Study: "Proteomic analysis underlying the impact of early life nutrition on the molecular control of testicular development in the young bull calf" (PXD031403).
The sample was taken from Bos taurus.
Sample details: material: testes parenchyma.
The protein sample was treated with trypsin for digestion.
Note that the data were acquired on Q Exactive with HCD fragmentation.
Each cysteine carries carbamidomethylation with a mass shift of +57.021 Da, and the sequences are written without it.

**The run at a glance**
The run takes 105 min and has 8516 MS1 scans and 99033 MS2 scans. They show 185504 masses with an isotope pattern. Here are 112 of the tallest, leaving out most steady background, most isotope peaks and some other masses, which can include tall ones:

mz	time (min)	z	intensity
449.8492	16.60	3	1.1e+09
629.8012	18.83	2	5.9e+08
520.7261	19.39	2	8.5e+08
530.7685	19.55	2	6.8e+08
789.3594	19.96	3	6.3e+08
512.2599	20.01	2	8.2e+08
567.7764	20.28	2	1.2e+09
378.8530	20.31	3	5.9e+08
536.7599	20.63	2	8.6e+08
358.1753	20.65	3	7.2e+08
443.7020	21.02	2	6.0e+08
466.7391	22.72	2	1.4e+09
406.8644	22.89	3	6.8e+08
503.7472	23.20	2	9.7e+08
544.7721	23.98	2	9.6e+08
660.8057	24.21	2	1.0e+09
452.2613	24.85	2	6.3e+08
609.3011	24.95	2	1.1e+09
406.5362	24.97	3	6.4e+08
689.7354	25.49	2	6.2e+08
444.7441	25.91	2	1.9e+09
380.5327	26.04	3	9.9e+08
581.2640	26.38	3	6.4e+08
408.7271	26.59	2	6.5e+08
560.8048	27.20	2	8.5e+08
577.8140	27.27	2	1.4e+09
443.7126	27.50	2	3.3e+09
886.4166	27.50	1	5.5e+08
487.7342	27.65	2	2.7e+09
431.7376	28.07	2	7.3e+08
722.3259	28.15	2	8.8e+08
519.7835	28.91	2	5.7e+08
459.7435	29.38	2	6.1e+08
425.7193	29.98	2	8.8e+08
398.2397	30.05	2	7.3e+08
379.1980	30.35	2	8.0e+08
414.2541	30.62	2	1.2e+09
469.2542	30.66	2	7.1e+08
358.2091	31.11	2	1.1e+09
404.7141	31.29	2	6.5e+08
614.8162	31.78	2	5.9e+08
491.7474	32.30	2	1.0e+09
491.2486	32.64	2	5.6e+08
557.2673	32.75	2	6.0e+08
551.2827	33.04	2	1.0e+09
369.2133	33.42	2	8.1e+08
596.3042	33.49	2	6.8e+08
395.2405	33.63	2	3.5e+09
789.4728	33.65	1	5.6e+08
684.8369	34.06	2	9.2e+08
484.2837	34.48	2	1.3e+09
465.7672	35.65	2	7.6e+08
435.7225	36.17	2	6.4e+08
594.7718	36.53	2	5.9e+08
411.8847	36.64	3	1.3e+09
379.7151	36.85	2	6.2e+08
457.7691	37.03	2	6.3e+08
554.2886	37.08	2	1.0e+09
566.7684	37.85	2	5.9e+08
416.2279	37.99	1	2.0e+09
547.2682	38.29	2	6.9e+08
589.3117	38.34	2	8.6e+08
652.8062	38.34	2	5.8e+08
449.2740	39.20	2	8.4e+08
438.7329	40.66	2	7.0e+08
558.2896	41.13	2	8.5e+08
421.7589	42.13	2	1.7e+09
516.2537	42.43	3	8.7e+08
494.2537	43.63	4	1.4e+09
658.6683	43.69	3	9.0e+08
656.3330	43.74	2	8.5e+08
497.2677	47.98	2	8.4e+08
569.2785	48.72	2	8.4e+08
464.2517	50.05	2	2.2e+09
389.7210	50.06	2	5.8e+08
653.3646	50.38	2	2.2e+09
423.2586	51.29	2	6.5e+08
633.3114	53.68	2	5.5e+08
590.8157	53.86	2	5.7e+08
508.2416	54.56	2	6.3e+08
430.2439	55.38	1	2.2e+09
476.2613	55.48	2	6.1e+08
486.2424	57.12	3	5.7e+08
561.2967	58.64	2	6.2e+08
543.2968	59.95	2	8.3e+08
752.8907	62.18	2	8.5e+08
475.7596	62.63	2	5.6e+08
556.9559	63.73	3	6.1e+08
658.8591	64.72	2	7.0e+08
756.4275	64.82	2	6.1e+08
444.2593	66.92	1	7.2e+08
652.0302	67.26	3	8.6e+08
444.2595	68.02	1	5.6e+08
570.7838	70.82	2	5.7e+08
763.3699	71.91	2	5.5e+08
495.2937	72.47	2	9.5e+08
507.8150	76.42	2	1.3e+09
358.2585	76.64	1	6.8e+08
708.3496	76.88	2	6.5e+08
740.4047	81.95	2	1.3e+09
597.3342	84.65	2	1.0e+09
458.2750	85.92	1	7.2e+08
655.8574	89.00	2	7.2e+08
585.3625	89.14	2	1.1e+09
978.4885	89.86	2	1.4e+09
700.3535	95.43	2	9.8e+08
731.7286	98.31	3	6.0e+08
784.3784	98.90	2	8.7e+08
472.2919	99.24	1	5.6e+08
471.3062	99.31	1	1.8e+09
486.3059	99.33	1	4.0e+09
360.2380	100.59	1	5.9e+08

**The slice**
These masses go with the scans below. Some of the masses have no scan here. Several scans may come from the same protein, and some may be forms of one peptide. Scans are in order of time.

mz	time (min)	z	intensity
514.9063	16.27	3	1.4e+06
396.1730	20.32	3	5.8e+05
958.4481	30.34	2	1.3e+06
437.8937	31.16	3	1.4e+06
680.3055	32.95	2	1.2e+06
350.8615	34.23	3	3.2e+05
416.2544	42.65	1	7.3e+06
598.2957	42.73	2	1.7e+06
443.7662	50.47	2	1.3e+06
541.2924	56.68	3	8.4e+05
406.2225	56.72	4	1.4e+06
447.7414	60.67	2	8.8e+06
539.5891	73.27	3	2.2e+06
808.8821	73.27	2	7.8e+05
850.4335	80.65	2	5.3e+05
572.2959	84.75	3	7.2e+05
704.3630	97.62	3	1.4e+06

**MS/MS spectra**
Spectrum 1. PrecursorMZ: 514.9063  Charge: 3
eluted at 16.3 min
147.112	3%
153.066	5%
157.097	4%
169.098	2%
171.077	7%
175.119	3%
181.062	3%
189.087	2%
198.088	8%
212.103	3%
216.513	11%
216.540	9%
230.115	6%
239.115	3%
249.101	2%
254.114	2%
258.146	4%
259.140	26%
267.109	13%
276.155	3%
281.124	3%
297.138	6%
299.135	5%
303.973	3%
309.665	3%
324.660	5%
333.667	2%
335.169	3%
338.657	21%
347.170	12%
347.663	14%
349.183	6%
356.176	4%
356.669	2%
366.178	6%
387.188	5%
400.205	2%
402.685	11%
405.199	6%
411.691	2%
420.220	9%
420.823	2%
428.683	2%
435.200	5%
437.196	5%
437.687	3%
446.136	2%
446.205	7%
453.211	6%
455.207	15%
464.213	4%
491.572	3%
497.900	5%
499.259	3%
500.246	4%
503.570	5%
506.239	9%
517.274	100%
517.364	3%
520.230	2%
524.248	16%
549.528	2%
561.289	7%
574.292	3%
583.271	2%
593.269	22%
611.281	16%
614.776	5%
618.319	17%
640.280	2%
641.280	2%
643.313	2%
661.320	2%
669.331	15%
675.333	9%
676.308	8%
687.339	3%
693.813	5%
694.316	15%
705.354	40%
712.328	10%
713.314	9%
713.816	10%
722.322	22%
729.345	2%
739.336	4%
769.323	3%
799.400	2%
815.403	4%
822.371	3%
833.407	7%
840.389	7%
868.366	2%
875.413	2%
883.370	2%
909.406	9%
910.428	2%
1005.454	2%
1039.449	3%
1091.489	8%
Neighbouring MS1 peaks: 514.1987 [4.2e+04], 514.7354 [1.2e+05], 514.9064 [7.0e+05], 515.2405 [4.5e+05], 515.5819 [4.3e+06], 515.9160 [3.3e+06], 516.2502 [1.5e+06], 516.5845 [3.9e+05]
Rank 1: VGSAHSEAENGVEEK
Conf.: firm
Fragment ions: 147.112: y1, 276.155: y2, 405.199: y3, 561.289: y5, 675.333: y6, 402.685: y7²⁺, 875.413: y8, 1091.489: y10, 614.776: y11²⁺, 693.813: y13²⁺, 722.322: y14²⁺, 157.097: b2, 739.336: b8, 868.366: b9, 1039.449: b11, 520.230: b11²⁺, 258.146: y2-H2O, 387.188: y3-H2O, 641.280: y12-H2O²⁺, 713.314: y14-H2O²⁺, 713.816: y14-NH3²⁺
Probable co-eluting peptide: HEVSASTQSTPASSR [z=3] - 175.119: y1, 267.109: b2, 349.183: y3, 366.178: b3, 420.220: y4, 453.211: b4, 517.274: y5, 524.248: b5, 611.281: b6, 618.319: y6, 705.354: y7, 712.328: b7, 833.407: y8, 840.389: b8

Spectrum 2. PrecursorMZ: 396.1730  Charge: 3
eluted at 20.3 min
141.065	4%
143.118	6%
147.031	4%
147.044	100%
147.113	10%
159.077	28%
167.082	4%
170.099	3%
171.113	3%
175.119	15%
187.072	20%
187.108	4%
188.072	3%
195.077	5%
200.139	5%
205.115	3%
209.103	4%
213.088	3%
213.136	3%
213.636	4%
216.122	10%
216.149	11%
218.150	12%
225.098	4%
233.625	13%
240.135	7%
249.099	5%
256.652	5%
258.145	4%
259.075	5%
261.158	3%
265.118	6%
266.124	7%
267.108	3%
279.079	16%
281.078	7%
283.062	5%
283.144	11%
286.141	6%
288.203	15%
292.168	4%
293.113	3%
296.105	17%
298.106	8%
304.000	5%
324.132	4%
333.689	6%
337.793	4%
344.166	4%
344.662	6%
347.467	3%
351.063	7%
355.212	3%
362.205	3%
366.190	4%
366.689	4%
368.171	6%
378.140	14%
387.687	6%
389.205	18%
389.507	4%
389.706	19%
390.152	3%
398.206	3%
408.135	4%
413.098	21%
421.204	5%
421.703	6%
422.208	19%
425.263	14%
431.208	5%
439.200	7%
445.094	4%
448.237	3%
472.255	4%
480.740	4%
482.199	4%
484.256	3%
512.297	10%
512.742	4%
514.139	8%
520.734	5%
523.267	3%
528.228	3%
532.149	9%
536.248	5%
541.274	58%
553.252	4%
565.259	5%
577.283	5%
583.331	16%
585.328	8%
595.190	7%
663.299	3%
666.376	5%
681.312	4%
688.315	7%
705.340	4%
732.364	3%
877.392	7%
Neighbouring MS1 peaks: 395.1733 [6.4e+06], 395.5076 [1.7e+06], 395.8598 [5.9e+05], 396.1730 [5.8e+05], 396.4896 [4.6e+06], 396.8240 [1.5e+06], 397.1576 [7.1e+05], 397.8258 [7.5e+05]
Rank 1: no confident match

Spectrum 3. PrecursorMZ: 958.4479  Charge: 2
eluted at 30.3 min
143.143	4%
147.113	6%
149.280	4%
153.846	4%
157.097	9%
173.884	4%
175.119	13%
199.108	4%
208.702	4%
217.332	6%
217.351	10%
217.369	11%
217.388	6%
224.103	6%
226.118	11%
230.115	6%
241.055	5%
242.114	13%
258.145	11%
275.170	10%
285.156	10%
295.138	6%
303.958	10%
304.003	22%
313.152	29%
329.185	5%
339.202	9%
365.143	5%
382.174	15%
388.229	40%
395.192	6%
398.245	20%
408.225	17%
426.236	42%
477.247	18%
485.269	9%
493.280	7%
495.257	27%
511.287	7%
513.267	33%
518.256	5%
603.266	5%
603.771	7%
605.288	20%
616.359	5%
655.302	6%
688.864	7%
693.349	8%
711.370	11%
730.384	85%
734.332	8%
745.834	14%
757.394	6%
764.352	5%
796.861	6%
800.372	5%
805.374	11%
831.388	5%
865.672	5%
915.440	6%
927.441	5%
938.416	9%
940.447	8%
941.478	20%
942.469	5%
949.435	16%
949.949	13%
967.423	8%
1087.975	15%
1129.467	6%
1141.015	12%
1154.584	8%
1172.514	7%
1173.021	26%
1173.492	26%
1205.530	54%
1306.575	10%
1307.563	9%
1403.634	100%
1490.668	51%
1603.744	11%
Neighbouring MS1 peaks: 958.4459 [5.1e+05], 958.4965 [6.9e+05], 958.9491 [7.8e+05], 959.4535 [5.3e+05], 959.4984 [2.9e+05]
Rank 1: SPGALSPTPSSEAESQDQK
Conf.: firm
Fragment ions: 147.113: y1, 275.170: y2, 518.256: y4, 605.288: y5, 734.332: y6, 805.374: y7, 1205.530: y11, 603.266: y11²⁺, 1306.575: y12, 1403.634: y13, 1490.668: y14, 745.834: y14²⁺, 1603.744: y15, 242.114: b3, 313.152: b4, 426.236: b5, 513.267: b6, 711.370: b8, 258.145: y2-NH3, 224.103: b3-H2O, 295.138: b4-H2O, 408.225: b5-H2O, 495.257: b6-H2O, 693.349: b8-H2O, 157.097: a2, 285.156: a4, 485.269: a6, 949.435: prec-H2O²⁺, 949.949: prec-NH3²⁺, 199.108: internal PT, 226.118: internal PGA, 339.202: internal PGAL, 603.771: y11²⁺+i

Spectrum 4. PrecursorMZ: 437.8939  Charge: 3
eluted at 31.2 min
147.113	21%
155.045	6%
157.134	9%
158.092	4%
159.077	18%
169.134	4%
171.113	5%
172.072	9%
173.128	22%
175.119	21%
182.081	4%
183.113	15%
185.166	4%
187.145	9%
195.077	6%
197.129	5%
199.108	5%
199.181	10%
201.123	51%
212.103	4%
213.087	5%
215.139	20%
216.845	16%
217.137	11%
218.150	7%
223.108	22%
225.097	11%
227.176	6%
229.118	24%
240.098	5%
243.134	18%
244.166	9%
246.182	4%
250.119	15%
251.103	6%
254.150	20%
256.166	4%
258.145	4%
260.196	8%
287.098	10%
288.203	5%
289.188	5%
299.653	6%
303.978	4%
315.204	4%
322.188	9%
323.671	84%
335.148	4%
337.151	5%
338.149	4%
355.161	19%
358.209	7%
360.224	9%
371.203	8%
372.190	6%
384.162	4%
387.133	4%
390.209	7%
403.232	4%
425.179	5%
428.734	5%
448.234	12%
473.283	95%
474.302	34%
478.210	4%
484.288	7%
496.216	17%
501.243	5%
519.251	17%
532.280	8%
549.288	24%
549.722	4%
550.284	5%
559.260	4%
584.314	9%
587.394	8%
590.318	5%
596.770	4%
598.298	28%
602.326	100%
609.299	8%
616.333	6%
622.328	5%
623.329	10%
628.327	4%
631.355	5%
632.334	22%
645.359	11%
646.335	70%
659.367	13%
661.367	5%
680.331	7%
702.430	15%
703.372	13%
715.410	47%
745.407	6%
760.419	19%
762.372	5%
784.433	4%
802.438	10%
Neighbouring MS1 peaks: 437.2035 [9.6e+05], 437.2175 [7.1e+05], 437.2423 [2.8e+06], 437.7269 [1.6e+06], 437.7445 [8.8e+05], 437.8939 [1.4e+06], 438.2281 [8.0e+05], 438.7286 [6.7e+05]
Rank 1: HSAEAIALEQSR
Conf.: good
Fragment ions: 175.119: y1, 390.209: y3, 519.251: y4, 632.334: y5, 703.372: y6, 225.097: b2, 425.179: b4, 496.216: b5, 609.299: b6, 680.331: b7, 158.092: y1-NH3, 501.243: y4-H2O, 478.210: b5-H2O

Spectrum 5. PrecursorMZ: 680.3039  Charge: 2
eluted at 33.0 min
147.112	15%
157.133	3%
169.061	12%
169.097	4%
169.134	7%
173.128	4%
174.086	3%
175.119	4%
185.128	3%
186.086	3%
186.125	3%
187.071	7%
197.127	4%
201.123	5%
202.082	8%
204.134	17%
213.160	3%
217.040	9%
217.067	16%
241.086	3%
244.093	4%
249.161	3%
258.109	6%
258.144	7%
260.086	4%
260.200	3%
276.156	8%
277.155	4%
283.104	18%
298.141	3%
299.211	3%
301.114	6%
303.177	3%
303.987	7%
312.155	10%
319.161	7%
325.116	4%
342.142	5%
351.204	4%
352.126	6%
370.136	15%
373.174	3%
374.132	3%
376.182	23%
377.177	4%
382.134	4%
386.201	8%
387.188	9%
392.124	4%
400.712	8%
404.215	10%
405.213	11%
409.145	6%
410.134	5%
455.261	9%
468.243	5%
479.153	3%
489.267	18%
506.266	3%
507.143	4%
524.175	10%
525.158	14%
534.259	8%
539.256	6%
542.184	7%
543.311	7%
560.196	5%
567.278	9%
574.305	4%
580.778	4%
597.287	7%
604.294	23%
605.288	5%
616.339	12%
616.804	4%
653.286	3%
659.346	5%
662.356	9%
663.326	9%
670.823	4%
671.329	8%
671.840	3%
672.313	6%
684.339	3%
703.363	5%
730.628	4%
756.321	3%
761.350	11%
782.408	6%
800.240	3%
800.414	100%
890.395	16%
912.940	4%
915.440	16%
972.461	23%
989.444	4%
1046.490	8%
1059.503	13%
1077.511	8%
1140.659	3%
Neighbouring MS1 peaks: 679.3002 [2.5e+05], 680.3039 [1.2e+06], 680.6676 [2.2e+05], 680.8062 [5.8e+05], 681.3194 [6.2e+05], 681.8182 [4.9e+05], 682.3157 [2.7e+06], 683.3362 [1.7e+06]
Rank 1: EGNSGDPVDLGDGK
Conf.: firm
Fragment ions: 147.112: y1, 204.134: y2, 319.161: y3, 376.182: y4, 489.267: y5, 604.294: y6, 703.363: y7, 800.414: y8, 400.712: y8²⁺, 915.440: y9, 972.461: y10, 1059.503: y11, 187.071: b2, 301.114: b3, 560.196: b6, 756.321: b8, 186.125: y2-H2O, 782.408: y8-H2O, 169.061: b2-H2O, 283.104: b3-H2O, 370.136: b4-H2O, 542.184: b6-H2O, 169.134: internal PV-CO, 174.086: internal NS-CO, 197.127: internal PV, 202.082: internal NS, 260.086: internal SGD, 312.155: internal DPV, 374.132: internal NSGD, 597.287: internal PVDLGD

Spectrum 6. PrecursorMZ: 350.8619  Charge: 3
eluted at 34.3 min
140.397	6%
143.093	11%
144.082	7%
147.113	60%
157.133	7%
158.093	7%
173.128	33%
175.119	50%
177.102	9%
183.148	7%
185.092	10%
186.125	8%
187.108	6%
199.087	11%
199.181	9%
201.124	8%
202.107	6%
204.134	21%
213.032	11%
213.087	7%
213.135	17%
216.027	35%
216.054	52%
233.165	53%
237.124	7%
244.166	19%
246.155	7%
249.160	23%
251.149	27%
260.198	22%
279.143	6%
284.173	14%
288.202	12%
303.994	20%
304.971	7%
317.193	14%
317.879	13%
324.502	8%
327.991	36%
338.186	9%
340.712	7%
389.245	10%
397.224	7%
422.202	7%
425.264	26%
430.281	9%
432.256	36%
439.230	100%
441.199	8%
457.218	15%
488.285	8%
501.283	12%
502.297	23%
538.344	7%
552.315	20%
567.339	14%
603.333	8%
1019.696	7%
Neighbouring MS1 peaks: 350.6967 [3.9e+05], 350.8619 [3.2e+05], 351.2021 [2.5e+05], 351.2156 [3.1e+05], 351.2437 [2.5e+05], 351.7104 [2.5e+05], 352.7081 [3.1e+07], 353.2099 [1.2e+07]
Rank 1: GDTPLHIAAR
Conf.: good
Fragment ions: 175.119: y1, 246.155: y2, 317.193: y3, 430.281: y4, 567.339: y5, 284.173: y5²⁺, 340.712: y6²⁺, 389.245: y7²⁺, 158.093: y1-NH3

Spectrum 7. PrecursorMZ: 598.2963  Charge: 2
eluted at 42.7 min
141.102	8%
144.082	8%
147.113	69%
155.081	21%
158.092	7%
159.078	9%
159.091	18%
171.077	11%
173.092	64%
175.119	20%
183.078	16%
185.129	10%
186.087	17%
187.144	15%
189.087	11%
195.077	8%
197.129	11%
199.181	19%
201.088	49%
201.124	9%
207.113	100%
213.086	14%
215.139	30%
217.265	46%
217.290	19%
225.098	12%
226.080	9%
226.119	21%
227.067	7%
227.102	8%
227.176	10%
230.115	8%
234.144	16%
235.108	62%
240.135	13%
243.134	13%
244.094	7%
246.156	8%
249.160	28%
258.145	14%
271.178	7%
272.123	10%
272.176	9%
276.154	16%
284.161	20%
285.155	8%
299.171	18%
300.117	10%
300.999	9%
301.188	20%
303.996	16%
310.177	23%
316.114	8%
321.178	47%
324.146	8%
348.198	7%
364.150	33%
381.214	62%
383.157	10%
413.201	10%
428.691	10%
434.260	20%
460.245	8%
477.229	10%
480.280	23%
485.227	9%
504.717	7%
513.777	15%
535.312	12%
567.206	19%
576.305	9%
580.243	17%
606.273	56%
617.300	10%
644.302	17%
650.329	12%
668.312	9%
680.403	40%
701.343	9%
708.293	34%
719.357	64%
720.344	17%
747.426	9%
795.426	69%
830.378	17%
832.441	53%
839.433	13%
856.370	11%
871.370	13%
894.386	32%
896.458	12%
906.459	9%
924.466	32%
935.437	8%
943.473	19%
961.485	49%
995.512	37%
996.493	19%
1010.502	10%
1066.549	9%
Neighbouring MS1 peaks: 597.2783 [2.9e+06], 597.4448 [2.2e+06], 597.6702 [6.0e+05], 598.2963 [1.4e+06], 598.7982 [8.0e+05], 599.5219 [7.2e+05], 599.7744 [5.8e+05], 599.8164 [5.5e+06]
Rank 1: AYEILSNEEK
Conf.: firm
Fragment ions: 147.113: y1, 276.154: y2, 606.273: y5, 719.357: y6, 832.441: y7, 961.485: y8, 235.108: b2, 364.150: b3, 477.229: b4, 258.145: y2-H2O, 701.343: y6-H2O, 943.473: y8-H2O, 207.113: a2

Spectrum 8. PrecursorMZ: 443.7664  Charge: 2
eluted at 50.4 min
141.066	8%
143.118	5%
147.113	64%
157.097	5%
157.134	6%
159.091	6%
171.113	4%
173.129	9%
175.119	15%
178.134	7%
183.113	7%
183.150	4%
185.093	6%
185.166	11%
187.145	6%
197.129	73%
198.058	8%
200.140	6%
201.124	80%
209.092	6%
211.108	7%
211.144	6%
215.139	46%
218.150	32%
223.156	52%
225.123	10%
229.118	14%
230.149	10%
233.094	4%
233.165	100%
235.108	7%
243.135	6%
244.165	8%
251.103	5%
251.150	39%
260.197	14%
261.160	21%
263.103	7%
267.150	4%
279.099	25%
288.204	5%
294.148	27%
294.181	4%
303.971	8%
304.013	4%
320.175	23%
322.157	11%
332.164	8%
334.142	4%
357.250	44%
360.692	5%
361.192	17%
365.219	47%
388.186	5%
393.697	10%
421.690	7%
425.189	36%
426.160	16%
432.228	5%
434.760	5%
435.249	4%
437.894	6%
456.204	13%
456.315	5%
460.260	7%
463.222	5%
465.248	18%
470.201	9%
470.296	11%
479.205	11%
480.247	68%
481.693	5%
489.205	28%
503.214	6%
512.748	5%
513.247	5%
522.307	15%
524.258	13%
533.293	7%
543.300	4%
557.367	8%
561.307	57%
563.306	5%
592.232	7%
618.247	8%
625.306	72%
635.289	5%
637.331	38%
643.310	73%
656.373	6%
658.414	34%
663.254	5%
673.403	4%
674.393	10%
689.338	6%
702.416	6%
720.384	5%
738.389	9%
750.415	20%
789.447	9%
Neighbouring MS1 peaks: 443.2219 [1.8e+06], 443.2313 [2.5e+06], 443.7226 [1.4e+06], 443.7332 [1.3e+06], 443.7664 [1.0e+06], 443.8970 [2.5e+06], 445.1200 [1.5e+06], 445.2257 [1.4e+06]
Rank 1: DLTTVPLK
Conf.: firm
Fragment ions: 147.113: y1, 260.197: y2, 357.250: y3, 456.315: y4, 557.367: y5, 658.414: y6, 229.118: b2, 211.108: b2-H2O, 201.124: a2, 434.760: prec-H2O²⁺, 435.249: prec-NH3²⁺

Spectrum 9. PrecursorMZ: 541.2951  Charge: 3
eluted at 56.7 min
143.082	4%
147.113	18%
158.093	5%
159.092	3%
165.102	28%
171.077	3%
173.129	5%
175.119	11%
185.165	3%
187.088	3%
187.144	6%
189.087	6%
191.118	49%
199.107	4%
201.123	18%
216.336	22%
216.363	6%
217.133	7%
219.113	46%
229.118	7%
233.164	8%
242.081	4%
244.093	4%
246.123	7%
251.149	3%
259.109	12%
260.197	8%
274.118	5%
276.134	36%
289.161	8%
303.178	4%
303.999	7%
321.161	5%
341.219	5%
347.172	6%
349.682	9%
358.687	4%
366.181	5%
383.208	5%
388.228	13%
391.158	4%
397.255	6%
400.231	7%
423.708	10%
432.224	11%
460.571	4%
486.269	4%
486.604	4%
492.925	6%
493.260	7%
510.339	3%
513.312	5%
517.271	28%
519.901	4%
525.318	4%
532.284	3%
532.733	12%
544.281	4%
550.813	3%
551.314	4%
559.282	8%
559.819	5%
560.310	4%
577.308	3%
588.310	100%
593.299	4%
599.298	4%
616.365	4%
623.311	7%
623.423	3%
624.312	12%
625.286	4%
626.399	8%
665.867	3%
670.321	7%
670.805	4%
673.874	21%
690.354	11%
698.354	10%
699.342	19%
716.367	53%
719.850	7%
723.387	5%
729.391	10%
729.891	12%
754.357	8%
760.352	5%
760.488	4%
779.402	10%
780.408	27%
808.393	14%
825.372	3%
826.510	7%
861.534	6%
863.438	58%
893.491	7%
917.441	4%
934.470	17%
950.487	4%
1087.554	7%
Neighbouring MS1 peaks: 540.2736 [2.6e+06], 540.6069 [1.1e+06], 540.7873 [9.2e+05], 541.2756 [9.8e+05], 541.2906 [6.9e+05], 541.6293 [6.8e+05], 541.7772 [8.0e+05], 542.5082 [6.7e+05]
Rank 1: FQDIEQTHLIHIK
Conf.: good
Fragment ions: 147.113: y1, 260.197: y2, 397.255: y3, 510.339: y4, 623.423: y5, 760.488: y6, 861.534: y7, 559.819: y9²⁺, 616.365: y10²⁺, 673.874: y11²⁺, 276.134: b2, 391.158: b3, 550.813: y9-H2O²⁺, 259.109: b2-NH3, 551.314: y9-H2O²⁺+i
Probable co-eluting peptide: FAFQAEVNR [z=2] - 175.119: y1, 219.113: b2, 289.161: y2, 366.181: b3, 388.228: y3, 517.271: y4, 588.310: y5, 716.367: y6, 863.438: y7, 934.470: y8

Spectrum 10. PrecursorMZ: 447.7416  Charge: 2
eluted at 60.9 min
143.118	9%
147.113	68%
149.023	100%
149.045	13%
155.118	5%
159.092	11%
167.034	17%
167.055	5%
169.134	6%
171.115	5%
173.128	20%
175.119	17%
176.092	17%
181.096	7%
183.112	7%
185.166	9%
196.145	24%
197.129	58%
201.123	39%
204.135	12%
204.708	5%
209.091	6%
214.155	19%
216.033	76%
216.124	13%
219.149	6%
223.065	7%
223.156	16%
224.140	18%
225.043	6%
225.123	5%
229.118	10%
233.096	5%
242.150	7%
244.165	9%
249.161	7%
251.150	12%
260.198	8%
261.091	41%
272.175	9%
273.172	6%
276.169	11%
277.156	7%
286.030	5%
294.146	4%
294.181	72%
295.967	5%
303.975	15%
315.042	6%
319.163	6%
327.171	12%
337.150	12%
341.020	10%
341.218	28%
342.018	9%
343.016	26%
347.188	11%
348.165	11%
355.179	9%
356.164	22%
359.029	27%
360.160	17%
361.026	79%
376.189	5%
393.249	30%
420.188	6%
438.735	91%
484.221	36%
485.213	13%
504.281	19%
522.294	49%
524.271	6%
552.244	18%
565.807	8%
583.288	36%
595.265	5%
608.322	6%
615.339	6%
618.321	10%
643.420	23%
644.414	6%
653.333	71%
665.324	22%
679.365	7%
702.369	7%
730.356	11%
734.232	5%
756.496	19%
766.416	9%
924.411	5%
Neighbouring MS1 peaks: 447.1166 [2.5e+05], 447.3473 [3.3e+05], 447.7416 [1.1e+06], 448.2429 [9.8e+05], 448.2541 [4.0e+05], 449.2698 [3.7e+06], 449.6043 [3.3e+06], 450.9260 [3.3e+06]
Rank 1: QLMEVFK
Conf.: firm
Fragment ions: 147.113: y1, 294.181: y2, 393.249: y3, 522.294: y4, 653.333: y5, 327.171: y5²⁺, 766.416: y6, 242.150: b2, 276.169: y2-H2O, 277.156: y2-NH3, 504.281: y4-H2O, 224.140: b2-H2O, 225.123: b2-NH3, 355.179: b3-H2O, 356.164: b3-NH3, 484.221: b4-H2O, 583.288: b5-H2O, 730.356: b6-H2O, 214.155: a2, 438.735: prec-H2O²⁺, 360.160: internal MEV, 376.189: internal EVF

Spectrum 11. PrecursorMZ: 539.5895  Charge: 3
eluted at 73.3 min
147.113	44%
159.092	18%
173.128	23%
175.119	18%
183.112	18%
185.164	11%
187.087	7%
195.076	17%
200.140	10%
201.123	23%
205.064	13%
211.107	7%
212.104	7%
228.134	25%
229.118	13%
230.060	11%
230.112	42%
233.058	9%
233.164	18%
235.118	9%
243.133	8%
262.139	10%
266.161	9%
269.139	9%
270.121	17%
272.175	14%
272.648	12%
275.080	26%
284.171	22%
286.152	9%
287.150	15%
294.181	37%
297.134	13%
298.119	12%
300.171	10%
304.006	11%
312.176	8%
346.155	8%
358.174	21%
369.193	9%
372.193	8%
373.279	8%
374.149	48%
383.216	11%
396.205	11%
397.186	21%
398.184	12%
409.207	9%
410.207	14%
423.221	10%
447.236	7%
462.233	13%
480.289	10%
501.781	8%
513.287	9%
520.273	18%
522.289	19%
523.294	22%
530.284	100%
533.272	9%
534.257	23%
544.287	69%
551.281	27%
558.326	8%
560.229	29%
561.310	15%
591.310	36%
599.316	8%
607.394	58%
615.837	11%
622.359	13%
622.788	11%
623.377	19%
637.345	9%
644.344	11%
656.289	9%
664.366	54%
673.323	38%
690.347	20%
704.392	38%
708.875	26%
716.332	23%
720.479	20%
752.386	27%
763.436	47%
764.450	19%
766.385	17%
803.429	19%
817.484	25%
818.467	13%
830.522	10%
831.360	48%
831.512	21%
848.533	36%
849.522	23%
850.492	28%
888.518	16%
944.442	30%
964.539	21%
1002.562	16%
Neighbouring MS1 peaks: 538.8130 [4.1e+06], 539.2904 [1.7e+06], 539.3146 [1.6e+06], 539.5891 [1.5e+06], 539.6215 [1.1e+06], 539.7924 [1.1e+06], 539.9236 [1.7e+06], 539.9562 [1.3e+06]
Rank 1: CNVWILDGDPYHK
Conf.: firm
Fragment ions: 147.113: y1, 284.171: y2, 447.236: y3, 544.287: y4, 272.648: y4²⁺, 716.332: y6, 831.360: y7, 944.442: y8, 275.080: b2, 374.149: b3, 560.229: b4, 673.323: b5, 266.161: y2-H2O, 520.273: y9-H2O²⁺, 656.289: b5-NH3, 346.155: a3, 398.184: internal PYH, 159.092: W immonium
Probable co-eluting peptide: QWVIQEFK [z=2] - 294.181: y2, 423.221: y3, 551.281: y4, 664.366: y5, 763.436: y6

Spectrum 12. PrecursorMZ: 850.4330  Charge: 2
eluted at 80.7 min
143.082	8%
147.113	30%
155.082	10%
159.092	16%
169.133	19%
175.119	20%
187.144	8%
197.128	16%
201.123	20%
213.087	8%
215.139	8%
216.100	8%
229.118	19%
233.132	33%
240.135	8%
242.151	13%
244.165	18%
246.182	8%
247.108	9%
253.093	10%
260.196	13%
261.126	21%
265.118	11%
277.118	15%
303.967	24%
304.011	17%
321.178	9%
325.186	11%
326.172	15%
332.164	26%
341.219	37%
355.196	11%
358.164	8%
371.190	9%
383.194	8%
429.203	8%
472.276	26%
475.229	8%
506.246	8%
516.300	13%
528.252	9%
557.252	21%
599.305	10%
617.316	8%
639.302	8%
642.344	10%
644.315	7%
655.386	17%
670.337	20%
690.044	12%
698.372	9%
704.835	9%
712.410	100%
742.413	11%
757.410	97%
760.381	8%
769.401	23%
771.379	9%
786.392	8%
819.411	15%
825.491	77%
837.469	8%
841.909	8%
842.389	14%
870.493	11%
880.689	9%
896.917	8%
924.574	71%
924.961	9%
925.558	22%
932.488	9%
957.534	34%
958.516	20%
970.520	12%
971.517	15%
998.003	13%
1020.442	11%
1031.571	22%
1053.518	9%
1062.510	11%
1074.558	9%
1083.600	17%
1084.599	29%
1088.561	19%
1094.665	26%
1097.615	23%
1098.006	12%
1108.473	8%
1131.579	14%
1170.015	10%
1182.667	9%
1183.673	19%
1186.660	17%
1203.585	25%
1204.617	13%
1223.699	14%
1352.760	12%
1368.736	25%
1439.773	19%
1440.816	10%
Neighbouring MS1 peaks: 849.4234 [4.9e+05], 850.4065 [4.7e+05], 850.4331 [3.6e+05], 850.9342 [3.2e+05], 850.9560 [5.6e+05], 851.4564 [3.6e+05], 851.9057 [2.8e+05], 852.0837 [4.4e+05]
Rank 1: AASGPLDMSLPSTPDIK
Conf.: firm
Fragment ions: 147.113: y1, 260.196: y2, 472.276: y4, 757.410: y7, 870.493: y8, 957.534: y9, 1088.561: y10, 1203.585: y11, 143.082: b2, 642.344: y6-H2O
Probable co-eluting peptide: M(+15.99)IAGQVLDINLAAEPK [z=2] - 244.165: y2, 261.126: b2, 332.164: b3, 742.413: y7, 970.520: y9, 1083.600: y10, 1182.667: y11

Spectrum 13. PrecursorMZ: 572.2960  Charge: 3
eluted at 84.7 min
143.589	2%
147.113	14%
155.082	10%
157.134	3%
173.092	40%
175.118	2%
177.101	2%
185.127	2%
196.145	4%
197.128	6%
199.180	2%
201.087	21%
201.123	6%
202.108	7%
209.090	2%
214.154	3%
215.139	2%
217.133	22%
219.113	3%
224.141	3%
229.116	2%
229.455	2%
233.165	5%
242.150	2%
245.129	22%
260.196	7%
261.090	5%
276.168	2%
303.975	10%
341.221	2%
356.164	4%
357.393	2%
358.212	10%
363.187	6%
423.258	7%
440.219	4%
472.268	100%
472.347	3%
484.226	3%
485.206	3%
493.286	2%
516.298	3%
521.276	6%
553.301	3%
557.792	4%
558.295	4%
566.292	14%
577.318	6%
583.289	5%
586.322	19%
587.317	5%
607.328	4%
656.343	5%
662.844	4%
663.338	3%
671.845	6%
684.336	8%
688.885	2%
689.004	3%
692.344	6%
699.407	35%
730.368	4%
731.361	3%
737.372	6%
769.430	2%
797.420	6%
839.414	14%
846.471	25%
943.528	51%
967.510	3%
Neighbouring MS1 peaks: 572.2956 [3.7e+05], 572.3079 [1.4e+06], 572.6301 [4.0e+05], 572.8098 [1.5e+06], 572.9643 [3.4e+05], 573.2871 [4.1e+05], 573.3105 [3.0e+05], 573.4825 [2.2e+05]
Compared with scan 10, this peptide measures about 820.40 Da heavier. Recurring here: that scan's b2 and y1. Shifted by that mass, divided by the ion's charge: that scan's y5²⁺ to 737.372 (y12²⁺ here).
Rank 1: QLMEVFKFDTISEK
Conf.: firm
Fragment ions: 147.113: y1, 363.187: y3, 577.318: y5, 692.344: y6, 839.414: y7, 967.510: y8, 557.792: y9²⁺, 607.328: y10²⁺, 671.845: y11²⁺, 737.372: y12²⁺, 242.150: b2, 173.092: y3-H2O²⁺, 662.844: y11-H2O²⁺, 663.338: y11-NH3²⁺, 224.141: b2-H2O, 356.164: b3-NH3, 484.226: b4-H2O, 485.206: b4-NH3, 583.289: b5-H2O, 730.368: b6-H2O, 214.154: a2, 566.292: prec-H2O³⁺
Probable co-eluting peptide: AEPFIYYLK [z=2] - 201.087: b2, 260.196: y2, 423.258: y3, 558.295: b5, 586.322: y4, 699.407: y5, 846.471: y6, 943.528: y7

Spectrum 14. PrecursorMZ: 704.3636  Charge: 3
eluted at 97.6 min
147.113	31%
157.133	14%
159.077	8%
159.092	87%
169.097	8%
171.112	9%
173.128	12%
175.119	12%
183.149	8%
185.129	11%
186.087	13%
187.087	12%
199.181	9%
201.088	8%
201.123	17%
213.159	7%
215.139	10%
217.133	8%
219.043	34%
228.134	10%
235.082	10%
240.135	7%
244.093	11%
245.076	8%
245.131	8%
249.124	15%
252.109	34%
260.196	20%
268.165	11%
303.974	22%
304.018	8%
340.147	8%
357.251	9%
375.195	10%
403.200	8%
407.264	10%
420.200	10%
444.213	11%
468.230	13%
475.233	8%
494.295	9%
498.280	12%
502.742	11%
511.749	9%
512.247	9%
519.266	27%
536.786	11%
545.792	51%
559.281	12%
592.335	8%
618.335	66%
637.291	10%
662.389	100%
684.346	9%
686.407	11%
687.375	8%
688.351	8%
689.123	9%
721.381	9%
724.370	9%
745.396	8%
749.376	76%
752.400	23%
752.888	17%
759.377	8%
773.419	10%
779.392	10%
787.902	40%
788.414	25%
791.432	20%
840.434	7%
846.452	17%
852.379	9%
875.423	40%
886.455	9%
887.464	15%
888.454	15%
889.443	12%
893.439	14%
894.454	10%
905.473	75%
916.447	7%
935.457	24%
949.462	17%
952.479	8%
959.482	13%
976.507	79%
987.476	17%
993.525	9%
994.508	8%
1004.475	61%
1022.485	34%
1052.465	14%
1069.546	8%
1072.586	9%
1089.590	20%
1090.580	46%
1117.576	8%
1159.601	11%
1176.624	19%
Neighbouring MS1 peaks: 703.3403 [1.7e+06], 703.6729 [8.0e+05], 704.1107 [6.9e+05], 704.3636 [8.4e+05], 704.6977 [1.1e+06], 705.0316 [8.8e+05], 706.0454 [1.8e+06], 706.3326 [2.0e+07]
Rank 1: NHPAVVMWSLANEPASFLK
Conf.: firm
Fragment ions: 147.113: y1, 260.196: y2, 407.264: y3, 494.295: y4, 662.389: y6, 791.432: y7, 905.473: y8, 976.507: y9, 1089.590: y10, 1176.624: y11, 846.452: y15²⁺, 252.109: b2, 420.200: b4, 519.266: b5, 618.335: b6, 749.376: b7, 375.195: b7²⁺, 935.457: b8, 468.230: b8²⁺, 1022.485: b9, 511.749: b9²⁺, 773.419: y7-H2O, 887.464: y8-H2O, 888.454: y8-NH3, 959.482: y9-NH3, 536.786: y10-NH3²⁺, 1159.601: y11-NH3, 787.902: y14-H2O²⁺, 235.082: b2-NH3, 1004.475: b9-H2O, 502.742: b9-H2O²⁺, 559.281: b10-H2O²⁺, 721.381: a7, 157.133: internal LA-CO, 159.077: internal AS, 169.097: internal PA, 171.112: internal AV, 173.128: internal SL-CO, 185.129: internal LA, 186.087: internal AN, 201.123: internal SL, 244.093: internal NE, 268.165: internal PAV, 403.200: internal PASF, 159.092: W immonium, 512.247: b9²⁺+i

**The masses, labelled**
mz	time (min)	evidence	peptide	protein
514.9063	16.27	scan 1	VGSAHSEAENGVEEK	GRAMD2B
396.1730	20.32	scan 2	unassigned	-
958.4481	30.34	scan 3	SPGALSPTPSSEAESQDQK	GRAMD2B
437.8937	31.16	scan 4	HSAEAIALEQSR	EHMT2
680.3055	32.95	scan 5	EGNSGDPVDLGDGK	DBR1
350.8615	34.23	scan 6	GDTPLHIAAR	EHMT2
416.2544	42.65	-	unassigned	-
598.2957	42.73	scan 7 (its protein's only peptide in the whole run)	AYEILSNEEK	DNAJC16 (rests on one peptide)
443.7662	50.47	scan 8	DLTTVPLK	DBR1
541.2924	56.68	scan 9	FQDIEQTHLIHIK	FCHO2
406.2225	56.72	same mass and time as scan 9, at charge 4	FQDIEQTHLIHIK	FCHO2
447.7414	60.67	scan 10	QLMEVFK	SERPINC1
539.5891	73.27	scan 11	CNVWILDGDPYHK	DYNC1LI1
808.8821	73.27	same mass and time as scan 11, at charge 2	CNVWILDGDPYHK	DYNC1LI1
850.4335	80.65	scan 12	AASGPLDMSLPSTPDIK	ATF7
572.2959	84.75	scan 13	QLMEVFKFDTISEK	SERPINC1
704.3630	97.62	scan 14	NHPAVVMWSLANEPASFLK	GUSB

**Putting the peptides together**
- Scans 1 and 3: 2 peptides of GRAM domain containing 2B (GRAMD2B, A0AAA9SJB7). These scans cover residues 24-38 and 44-62 of its 444 residues.
- Scans 4 and 6: 2 peptides of Euchromatic histone lysine methyltransferase 2 (EHMT2, A0ABI0NMW4). These scans cover residues 909-918 and 1235-1246 of its 1268 residues.
- Scans 5 and 8: 2 peptides of Lariat debranching enzyme (DBR1, A5PJS3). These scans cover residues 492-513 of its 544 residues.
- Scans 10 and 13: 2 peptides of Antithrombin-III (SERPINC1, P41361). These scans cover residues 134-147 of its 465 residues.